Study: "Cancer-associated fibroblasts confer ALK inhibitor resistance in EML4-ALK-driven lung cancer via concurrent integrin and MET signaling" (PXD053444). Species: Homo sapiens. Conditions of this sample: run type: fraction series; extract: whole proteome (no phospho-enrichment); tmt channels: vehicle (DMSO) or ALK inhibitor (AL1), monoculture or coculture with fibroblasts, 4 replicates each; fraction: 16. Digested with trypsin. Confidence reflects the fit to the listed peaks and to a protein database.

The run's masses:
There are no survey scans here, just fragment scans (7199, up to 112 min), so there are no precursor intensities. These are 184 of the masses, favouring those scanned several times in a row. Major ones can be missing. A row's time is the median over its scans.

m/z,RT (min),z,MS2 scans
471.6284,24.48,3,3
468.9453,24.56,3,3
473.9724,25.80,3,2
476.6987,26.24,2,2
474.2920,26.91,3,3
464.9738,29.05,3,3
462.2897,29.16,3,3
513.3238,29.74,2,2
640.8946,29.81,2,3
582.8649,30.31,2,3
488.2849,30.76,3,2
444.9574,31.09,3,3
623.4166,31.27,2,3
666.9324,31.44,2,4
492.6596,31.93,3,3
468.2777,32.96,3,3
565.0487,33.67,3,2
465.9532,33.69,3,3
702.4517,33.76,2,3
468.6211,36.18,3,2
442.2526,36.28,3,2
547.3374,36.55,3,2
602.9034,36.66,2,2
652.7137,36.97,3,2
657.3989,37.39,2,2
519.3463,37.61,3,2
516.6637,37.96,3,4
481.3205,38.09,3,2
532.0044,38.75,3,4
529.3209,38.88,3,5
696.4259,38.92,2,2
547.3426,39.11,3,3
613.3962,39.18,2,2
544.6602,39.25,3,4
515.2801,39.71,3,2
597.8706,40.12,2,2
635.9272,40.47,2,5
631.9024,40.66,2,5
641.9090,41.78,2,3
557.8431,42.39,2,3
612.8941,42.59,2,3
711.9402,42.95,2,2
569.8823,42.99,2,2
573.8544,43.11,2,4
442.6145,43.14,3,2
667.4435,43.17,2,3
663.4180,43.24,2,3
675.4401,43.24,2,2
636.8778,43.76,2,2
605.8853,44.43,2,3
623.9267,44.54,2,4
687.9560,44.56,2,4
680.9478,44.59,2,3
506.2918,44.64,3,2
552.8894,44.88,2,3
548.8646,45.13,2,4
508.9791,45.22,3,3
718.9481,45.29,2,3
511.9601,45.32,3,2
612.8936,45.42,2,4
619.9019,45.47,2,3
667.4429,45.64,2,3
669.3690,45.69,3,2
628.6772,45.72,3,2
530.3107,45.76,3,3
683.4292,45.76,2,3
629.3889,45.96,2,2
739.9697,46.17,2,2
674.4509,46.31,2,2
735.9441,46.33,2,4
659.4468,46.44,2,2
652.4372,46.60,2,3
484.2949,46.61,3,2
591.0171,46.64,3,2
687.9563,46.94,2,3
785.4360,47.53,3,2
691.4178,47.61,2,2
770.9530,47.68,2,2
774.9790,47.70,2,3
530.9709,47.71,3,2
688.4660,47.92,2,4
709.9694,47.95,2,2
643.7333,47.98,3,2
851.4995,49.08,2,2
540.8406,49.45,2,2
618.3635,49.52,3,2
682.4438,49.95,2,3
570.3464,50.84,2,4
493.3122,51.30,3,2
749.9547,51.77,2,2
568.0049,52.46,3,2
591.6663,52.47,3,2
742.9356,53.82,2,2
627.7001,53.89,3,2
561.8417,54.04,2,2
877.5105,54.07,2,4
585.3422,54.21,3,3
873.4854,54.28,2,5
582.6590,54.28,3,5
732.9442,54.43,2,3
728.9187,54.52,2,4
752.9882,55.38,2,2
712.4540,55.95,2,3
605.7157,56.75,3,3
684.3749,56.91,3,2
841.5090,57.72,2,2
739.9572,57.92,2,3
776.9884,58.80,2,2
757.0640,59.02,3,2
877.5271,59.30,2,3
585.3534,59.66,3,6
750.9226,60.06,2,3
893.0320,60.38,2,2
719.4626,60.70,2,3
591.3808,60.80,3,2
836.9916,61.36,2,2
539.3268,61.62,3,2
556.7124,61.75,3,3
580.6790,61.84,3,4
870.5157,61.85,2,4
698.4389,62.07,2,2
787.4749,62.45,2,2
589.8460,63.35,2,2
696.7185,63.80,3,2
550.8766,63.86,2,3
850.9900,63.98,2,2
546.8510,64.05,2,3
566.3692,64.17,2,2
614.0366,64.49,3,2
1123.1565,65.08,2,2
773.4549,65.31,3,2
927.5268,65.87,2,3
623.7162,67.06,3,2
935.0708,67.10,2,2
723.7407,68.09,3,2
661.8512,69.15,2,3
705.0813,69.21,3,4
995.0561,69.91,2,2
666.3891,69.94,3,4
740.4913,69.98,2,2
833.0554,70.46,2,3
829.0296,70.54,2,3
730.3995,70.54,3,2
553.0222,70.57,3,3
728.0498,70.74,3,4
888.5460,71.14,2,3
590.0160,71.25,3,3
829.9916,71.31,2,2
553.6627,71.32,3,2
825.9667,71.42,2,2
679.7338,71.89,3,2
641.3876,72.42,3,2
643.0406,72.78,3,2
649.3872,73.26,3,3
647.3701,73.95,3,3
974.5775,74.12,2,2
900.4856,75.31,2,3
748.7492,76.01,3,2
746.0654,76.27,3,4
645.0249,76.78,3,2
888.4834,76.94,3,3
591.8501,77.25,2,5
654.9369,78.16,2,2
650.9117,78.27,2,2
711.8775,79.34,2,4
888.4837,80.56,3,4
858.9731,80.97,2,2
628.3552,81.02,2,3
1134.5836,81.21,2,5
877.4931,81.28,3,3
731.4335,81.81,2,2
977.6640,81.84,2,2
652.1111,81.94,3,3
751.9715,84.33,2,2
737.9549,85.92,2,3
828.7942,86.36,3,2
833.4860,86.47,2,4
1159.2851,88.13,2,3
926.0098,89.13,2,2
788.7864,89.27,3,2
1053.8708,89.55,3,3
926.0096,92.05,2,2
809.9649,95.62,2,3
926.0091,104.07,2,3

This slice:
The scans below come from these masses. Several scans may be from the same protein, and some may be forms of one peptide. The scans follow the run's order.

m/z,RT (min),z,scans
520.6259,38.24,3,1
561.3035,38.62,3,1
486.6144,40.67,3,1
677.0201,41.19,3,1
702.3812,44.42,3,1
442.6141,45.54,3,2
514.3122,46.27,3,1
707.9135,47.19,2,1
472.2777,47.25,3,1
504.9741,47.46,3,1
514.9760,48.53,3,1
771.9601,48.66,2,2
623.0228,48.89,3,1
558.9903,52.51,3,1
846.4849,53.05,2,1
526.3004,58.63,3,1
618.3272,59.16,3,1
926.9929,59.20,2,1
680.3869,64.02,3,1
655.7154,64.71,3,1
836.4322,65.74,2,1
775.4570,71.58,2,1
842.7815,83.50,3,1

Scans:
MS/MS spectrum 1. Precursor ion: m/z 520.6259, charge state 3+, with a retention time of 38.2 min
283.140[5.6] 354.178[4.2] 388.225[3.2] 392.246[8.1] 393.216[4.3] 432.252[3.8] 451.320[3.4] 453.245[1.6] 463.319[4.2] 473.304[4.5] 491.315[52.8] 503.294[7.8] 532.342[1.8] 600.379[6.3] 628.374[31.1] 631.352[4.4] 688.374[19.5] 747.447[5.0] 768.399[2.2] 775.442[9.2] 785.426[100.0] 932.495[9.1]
Assignments: 283.14 int. PGQ; 354.18 int. PGQA; 388.23 b4(2+); 392.25 b1; 393.22 y8(2+); 432.25 y4; 453.25 int. PGQAV; 463.32 a2; 473.30 b2-H2O; 491.32 b2; 503.29 y5; 600.38 a3; 628.37 b3; 631.35 y6; 688.37 y7; 747.45 a4; 768.40 y8-NH3; 775.44 b4; 785.43 y8; 932.50 y9
Peptide call: (tmtpro)-SVHFPGQAVGTR, probability 0.99

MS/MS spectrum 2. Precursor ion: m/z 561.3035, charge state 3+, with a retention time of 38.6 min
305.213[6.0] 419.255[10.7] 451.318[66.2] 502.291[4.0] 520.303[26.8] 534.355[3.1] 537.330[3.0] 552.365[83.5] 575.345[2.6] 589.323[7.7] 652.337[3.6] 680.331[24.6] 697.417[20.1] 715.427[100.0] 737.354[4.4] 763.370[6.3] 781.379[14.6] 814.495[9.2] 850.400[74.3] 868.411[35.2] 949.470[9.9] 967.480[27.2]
Assignments: 305.21 whole tag; 419.26 b1; 451.32 y1; 502.29 b2-H2O; 520.30 b2; 534.36 y2-H2O; 552.37 y2; 652.34 a3; 680.33 b3; 697.42 y3-H2O; 715.43 y3; 763.37 b4-H2O; 781.38 b4; 814.50 y4; 850.40 b5-H2O; 868.41 b5; 949.47 b6-H2O; 967.48 b6
Peptide call: (tmtpro)-NTC(cam)TSVYTK(tmtpro), probability 0.90

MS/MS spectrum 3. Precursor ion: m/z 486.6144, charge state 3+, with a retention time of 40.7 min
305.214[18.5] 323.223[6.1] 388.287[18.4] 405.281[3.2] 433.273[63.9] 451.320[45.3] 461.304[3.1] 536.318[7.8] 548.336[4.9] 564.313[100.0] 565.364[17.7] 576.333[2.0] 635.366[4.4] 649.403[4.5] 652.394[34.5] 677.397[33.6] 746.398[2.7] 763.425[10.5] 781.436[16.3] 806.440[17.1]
Assignments: 305.21 whole tag; 405.28 a1; 433.27 b1; 451.32 y1; 536.32 a2; 548.34 y2-NH3; 564.31 b2; 565.36 y2; 635.37 y3-NH3; 649.40 a3; 652.39 y3; 677.40 b3; 763.43 y4-H2O; 781.44 y4; 806.44 b4
Peptide call: (tmtpro)-QMLESNK(tmtpro), probability 0.99

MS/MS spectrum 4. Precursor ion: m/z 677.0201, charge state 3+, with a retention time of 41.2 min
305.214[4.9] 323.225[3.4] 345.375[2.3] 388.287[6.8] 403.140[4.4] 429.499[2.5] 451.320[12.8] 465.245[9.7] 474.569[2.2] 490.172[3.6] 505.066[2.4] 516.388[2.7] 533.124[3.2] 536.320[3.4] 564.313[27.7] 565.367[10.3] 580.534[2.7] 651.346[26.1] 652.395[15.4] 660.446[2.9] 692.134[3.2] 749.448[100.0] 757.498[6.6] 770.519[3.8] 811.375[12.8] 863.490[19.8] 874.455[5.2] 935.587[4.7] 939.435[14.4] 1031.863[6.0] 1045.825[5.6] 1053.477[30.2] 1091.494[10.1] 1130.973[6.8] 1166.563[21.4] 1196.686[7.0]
Assignments: 305.21 whole tag; 403.14 int. C(cam)QN; 451.32 y1; 465.25 b1; 490.17 int. SC(cam)QN; 536.32 a2; 564.31 b2; 565.37 y2; 651.35 b3; 652.40 y3; 749.45 y4; 811.38 b4; 863.49 y5; 939.44 b5; 1053.48 b6; 1166.56 b7
Peptide call: (tmtpro)-C(cam)VSC(cam)QNLNPSNK(tmtpro), probability 0.99

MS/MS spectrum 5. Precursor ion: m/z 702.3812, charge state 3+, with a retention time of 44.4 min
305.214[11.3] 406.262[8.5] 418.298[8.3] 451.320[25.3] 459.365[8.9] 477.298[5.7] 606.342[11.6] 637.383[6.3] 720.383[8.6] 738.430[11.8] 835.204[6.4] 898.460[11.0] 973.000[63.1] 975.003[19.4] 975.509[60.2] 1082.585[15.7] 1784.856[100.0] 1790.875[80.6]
Assignments: 305.21 whole tag; 406.26 b1; 451.32 y1; 477.30 b2; 606.34 b3; 637.38 y3; 720.38 b4; 738.43 y4; 898.46 y5; 1082.59 y7
Peptide call: (tmtpro)-TAENFRALC(cam)TGEK(tmtpro), probability 0.99

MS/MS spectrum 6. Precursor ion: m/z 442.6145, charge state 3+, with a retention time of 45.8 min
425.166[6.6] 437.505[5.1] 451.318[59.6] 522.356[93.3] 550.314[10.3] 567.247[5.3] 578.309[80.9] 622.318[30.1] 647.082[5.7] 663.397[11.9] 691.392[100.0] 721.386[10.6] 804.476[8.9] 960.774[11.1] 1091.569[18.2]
Assignments: 451.32 y1; 522.36 y2; 550.31 a3; 578.31 b3; 663.40 a4; 691.39 b4; 804.48 b5
Peptide call: (tmtpro)-SGELLAK(tmtpro), probability 0.95

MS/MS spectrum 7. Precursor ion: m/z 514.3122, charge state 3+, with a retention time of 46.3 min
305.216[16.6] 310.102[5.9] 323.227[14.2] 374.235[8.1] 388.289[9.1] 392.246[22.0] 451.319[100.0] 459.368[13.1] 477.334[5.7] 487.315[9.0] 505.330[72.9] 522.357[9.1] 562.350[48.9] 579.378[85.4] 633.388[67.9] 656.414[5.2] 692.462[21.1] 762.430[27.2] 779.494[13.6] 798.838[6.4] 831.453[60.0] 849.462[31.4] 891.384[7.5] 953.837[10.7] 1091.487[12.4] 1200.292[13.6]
Assignments: 305.22 whole tag; 392.25 b1; 451.32 y1; 477.33 a2; 487.32 b2-H2O; 505.33 b2; 562.35 y2-NH3; 579.38 y2; 633.39 b3; 692.46 y3; 762.43 b4; 779.49 y4; 831.45 b5-H2O; 849.46 b5
Peptide call: (tmtpro)-SLQESLQK(tmtpro), probability 0.99

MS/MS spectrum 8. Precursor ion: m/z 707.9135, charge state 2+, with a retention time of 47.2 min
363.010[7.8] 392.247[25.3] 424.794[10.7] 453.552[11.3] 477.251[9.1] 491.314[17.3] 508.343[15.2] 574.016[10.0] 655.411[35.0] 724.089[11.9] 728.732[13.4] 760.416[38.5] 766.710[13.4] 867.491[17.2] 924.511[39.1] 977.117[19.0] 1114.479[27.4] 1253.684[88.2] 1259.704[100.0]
Assignments: 392.25 b1; 491.31 b2; 508.34 y2; 655.41 y3; 760.42 b5; 867.49 y5; 924.51 y6
Peptide call: (tmtpro)-SVGPDFGK(tmtpro), probability 0.99

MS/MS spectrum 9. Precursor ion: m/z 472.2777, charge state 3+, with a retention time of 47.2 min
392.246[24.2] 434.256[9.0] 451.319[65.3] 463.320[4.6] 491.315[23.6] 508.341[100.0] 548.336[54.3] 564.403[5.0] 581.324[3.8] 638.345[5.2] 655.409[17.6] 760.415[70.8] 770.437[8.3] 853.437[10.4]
The same neutral mass as scan 8, in a different charge state and at about the same time. Shared peaks include that scan's b1, b2, b5, y2 and y3.
Assignments: 392.25 b1; 451.32 y1; 463.32 a2; 491.32 b2; 508.34 y2; 548.34 b3; 655.41 y3; 760.42 b5; 770.44 y4
Peptide call: (tmtpro)-SVGPDFGK(tmtpro), probability 0.99

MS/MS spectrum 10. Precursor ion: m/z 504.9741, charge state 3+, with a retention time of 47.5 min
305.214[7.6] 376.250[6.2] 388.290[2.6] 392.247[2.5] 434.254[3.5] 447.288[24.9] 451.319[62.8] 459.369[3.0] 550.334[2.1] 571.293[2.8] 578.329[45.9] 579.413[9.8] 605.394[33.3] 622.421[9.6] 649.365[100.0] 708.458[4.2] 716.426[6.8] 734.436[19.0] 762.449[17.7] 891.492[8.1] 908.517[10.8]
Assignments: none made
Peptide call: unassigned

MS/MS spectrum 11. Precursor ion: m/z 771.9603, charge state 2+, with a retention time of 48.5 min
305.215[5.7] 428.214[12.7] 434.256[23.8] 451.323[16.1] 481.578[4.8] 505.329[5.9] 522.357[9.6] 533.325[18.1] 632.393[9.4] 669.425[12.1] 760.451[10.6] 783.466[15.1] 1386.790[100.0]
Assignments: 305.22 whole tag; 434.26 b1; 451.32 y1; 505.33 a2; 522.36 y2; 533.33 b2; 632.39 b3; 669.43 y3; 760.45 b4; 783.47 y4
Peptide call: (tmtpro)-EVVQNFAK(tmtpro), probability 0.99

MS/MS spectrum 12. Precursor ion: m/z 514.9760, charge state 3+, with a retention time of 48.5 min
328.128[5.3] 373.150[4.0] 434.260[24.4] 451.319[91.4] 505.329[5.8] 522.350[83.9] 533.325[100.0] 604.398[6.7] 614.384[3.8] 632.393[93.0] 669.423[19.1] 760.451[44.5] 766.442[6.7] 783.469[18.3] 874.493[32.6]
Same neutral mass as scan 11, in a different charge state and at about the same time. The peaks in common include scan 11's b1, b2, b3, b4, y1, y3 and y4.
Assignments: 434.26 b1; 451.32 y1; 505.33 a2; 533.33 b2; 604.40 a3; 614.38 b3-H2O; 632.39 b3; 669.42 y3; 760.45 b4; 766.44 y4-NH3; 783.47 y4; 874.49 b5
Peptide call: (tmtpro)-EVVQNFAK(tmtpro), probability 0.99

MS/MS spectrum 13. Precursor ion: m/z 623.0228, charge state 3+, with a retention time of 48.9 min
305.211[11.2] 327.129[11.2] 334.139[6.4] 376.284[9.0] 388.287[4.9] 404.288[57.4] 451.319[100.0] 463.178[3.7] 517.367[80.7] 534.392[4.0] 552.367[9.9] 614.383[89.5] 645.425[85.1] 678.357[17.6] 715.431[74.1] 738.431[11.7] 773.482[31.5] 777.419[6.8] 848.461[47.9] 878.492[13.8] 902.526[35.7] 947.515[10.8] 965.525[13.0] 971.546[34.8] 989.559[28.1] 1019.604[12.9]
Assignments: 305.21 whole tag; 376.28 a1; 451.32 y1; 517.37 b2; 614.38 y2; 645.43 b3; 715.43 y3; 773.48 b4; 878.49 y4; 902.53 b5; 947.52 y5-H2O; 965.53 y5; 971.55 b6-H2O; 989.56 b6
Peptide call: (tmtpro)-VIQQESYTYK(tmtpro), probability 0.99

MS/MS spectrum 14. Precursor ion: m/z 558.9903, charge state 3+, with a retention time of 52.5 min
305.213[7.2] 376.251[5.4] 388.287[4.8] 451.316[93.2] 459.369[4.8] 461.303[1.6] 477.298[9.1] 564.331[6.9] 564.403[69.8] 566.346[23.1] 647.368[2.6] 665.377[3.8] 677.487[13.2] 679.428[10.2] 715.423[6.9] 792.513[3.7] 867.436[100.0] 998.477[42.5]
Assignments: 305.21 whole tag; 376.25 b1; 451.32 y1; 477.30 b2; 564.33 b3; 564.40 y2; 647.37 b4-H2O; 665.38 b4; 677.49 y3; 867.44 b6; 998.48 b7
Peptide call: (tmtpro)-ATSTSDMLLK(tmtpro), probability 0.99

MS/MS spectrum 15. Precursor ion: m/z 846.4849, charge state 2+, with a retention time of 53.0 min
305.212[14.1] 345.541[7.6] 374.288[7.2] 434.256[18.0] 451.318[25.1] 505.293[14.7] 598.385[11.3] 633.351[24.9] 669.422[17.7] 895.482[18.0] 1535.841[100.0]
Assignments: 305.21 whole tag; 434.26 b1; 451.32 y1; 505.29 b2; 598.39 y2; 633.35 b3; 669.42 y3; 895.48 b5
Peptide call: (tmtpro)-EAQVYQAFK(tmtpro), probability 0.99

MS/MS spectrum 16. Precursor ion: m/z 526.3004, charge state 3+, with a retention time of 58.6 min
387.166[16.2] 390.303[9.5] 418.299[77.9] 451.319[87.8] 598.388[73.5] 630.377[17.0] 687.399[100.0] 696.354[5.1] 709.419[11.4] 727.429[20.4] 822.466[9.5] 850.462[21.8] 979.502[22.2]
Assignments: 390.30 a1; 418.30 b1; 451.32 y1; 598.39 y2; 630.38 b3; 687.40 b4; 709.42 y3-H2O; 727.43 y3; 822.47 a5; 850.46 b5; 979.50 b6
Peptide call: (tmtpro)-LPDGYEFK(tmtpro), probability 0.99

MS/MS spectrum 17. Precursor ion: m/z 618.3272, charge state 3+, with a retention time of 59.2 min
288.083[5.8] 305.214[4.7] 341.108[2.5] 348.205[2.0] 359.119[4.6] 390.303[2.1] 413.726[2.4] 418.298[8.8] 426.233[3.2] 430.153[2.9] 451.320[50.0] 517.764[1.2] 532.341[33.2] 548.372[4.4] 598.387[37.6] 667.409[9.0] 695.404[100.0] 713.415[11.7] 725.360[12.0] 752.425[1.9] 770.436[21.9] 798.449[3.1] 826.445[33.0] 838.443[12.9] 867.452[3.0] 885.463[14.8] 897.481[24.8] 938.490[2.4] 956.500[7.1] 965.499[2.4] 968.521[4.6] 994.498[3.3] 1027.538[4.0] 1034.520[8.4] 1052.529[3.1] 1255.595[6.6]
Assignments: 288.08 int. DGD; 305.21 whole tag; 348.21 y3-H2O(2+); 359.12 int. ADGD; 390.30 a1; 418.30 b1; 451.32 y1; 532.34 b2; 598.39 y2; 667.41 a3; 695.40 b3; 713.42 y3; 752.43 y4-H2O; 770.44 y4; 798.45 a4; 826.45 b4; 867.45 y5-H2O; 885.46 y5; 897.48 b5; 938.49 y6-H2O; 956.50 y6; 968.52 b6; 1027.54 y7; 1255.60 b9
Peptide call: (tmtpro)-INYMAADGDFK(tmtpro), probability 0.99

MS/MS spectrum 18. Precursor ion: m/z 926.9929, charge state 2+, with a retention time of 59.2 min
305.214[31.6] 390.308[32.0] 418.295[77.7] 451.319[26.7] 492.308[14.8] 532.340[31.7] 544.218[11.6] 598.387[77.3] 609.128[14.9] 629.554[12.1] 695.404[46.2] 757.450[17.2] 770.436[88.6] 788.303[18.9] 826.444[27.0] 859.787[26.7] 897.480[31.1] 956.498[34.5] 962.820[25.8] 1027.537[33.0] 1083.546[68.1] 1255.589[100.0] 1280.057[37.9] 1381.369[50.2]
The same neutral mass as scan 17, at another charge and at about the same time. Shared peaks include that scan's b4, b5, b9, y1, y2, y4, y6 and y7.
Assignments: 305.21 whole tag; 418.30 b1; 451.32 y1; 532.34 b2; 598.39 y2; 695.40 b3; 770.44 y4; 826.44 b4; 897.48 b5; 956.50 y6; 1027.54 y7; 1083.55 b7; 1255.59 b9
Peptide call: (tmtpro)-INYMAADGDFK(tmtpro), probability 0.99

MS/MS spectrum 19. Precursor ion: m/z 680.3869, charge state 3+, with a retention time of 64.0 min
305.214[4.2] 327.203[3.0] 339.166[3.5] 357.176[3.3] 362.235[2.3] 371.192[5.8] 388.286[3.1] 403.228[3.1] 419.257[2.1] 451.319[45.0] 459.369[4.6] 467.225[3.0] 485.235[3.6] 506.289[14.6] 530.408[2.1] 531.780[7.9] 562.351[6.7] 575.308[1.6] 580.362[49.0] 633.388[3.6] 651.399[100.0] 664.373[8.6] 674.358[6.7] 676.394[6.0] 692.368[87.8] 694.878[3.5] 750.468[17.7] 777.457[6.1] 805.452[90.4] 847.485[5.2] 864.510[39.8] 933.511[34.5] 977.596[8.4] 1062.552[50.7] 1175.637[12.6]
Assignments: 305.21 whole tag; 327.20 int. INV; 339.17 int. EIN-H2O; 357.18 int. EIN; 362.24 b1; 371.19 int. IQE; 419.26 b2; 451.32 y1; 485.24 int. QEIN; 506.29 b3; 562.35 y2-H2O; 580.36 y2; 633.39 y3-H2O; 651.40 y3; 664.37 a4; 674.36 b4-H2O; 692.37 b4; 750.47 y4; 777.46 a5; 805.45 b5; 847.49 y5-NH3; 864.51 y5; 933.51 b6; 977.60 y6; 1062.55 b7; 1175.64 b8
Peptide call: (tmtpro)-GGSWIQEINVAEK(tmtpro), probability 0.99

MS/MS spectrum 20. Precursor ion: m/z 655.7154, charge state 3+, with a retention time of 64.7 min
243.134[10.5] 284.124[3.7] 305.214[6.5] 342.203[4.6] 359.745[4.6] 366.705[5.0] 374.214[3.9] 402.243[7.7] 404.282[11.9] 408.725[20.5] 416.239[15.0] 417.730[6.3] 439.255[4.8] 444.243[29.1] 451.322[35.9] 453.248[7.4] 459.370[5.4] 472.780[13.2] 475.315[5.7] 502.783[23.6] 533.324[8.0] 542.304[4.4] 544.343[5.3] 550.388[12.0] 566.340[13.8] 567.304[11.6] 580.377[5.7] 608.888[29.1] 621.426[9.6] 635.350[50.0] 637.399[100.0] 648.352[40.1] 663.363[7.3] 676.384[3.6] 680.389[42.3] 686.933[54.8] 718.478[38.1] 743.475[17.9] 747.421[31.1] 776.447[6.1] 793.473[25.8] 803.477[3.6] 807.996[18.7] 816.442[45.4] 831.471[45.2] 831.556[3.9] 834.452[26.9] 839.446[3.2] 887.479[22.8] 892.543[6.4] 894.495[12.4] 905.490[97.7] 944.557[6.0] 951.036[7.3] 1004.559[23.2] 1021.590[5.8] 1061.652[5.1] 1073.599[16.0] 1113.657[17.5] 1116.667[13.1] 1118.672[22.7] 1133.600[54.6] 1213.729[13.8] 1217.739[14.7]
Assignments: 305.21 whole tag; 342.20 int. VIE; 404.28 b1; 439.26 int. PVIE; 451.32 y1; 475.32 b2; 502.78 y6-NH3(2+); 635.35 b3; 663.36 y3-NH3; 680.39 y3; 776.45 y4-NH3; 793.47 y4; 803.48 a5; 831.47 b5; 892.54 y5; 944.56 b6; 1004.56 y6-NH3; 1021.59 y6; 1073.60 b7; 1116.67 y7-H2O
Peptide call: (tmtpro)-VAC(cam)PVIEVINDK(tmtpro), probability 0.99

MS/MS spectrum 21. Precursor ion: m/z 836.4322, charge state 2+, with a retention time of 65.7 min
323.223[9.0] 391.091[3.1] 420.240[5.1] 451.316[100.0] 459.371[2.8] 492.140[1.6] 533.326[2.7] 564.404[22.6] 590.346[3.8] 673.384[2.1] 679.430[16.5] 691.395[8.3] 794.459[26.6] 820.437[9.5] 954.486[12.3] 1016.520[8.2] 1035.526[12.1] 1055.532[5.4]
Assignments: 451.32 y1; 564.40 y2; 679.43 y3; 794.46 y4
Peptide call: (tmtpro)-AEEEDDDIK(tmtpro), probability 0.35 / (tmtpro)-AEEEDDDLK(tmtpro), probability 0.35

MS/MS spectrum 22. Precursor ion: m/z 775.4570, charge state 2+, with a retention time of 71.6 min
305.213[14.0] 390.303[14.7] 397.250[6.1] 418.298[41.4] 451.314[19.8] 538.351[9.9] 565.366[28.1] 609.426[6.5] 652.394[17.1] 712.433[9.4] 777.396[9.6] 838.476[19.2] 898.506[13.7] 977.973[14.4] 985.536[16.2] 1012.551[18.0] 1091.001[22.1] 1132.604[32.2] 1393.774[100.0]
Assignments: 305.21 whole tag; 390.30 a1; 418.30 b1; 451.31 y1; 538.35 y2; 565.37 b2; 652.39 y3; 712.43 b3; 838.48 y4; 898.51 b4; 985.54 y5; 1012.55 b5; 1132.60 y6
Peptide call: (tmtpro)-LFFWNSK(tmtpro), probability 0.99

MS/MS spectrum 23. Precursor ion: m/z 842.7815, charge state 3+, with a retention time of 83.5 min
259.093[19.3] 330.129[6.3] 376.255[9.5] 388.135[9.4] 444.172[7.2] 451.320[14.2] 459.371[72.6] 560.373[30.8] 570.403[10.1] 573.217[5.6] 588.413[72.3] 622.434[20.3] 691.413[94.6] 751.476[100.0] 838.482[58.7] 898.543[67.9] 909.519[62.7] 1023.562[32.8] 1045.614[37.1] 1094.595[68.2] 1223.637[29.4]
Assignments: none made
Peptide call: not identified

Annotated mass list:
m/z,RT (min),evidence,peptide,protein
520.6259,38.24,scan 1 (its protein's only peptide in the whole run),(tmtpro)-SVHFPGQAVGTR,GFPT1 (rests on one peptide)
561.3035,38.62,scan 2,(tmtpro)-NTC(cam)TSVYTK(tmtpro),PRKDC
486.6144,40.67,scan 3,(tmtpro)-QMLESNK(tmtpro),AP3B1
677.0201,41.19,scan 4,(tmtpro)-C(cam)VSC(cam)QNLNPSNK(tmtpro),RANBP2
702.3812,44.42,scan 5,(tmtpro)-TAENFRALC(cam)TGEK(tmtpro),RANBP2 (or a close relative)
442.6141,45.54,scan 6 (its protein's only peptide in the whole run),(tmtpro)-SGELLAK(tmtpro),COPS3 (rests on one peptide)
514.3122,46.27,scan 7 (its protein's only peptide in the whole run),(tmtpro)-SLQESLQK(tmtpro),ROCK1 (rests on one peptide)
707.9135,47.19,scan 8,(tmtpro)-SVGPDFGK(tmtpro),PRKDC
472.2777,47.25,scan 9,(tmtpro)-SVGPDFGK(tmtpro),PRKDC
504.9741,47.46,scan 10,unknown,-
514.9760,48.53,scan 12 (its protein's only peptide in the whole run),(tmtpro)-EVVQNFAK(tmtpro),COTL1 (rests on one peptide)
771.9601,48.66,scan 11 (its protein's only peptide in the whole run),(tmtpro)-EVVQNFAK(tmtpro),COTL1 (rests on one peptide)
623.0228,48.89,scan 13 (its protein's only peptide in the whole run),(tmtpro)-VIQQESYTYK(tmtpro),EIF3E (rests on one peptide)
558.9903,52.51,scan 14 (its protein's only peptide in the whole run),(tmtpro)-ATSTSDMLLK(tmtpro),RBM22 (rests on one peptide)
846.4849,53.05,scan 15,(tmtpro)-EAQVYQAFK(tmtpro),SUCLG2
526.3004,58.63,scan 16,(tmtpro)-LPDGYEFK(tmtpro),LGALS1
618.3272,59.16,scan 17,(tmtpro)-INYMAADGDFK(tmtpro),LGALS1
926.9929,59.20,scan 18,(tmtpro)-INYMAADGDFK(tmtpro),LGALS1
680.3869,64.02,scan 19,(tmtpro)-GGSWIQEINVAEK(tmtpro),PRKDC
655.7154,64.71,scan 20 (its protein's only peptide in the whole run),(tmtpro)-VAC(cam)PVIEVINDK(tmtpro),GALNT5 (rests on one peptide)
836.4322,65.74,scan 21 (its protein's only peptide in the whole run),(tmtpro)-AEEEDDDIK(tmtpro) (only a guess),"CHMP4C (or a close relative), if the peptide is right (rests on one peptide)"
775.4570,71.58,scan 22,(tmtpro)-LFFWNSK(tmtpro),ACO1
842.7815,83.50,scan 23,unknown,-

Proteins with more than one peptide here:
- Scans 2, 8, 9 and 19: 3 peptides of DNA-dependent protein kinase catalytic subunit (PRKDC, P78527). These scans cover residues 109-117, 2695-2702 and 4024-4036 of its 4128 residues.
- Scans 4 and 5: 2 peptides of E3 SUMO-protein ligase RanBP2 (RANBP2, P49792). These scans cover residues 1372-1383 and 3092-3104 of its 3224 residues. 1 of the peptides could also come from a close relative.
- Scans 16, 17 and 18: 2 peptides of Galectin-1 (LGALS1, P09382). These scans cover residues 101-108 and 118-128 of its 135 residues.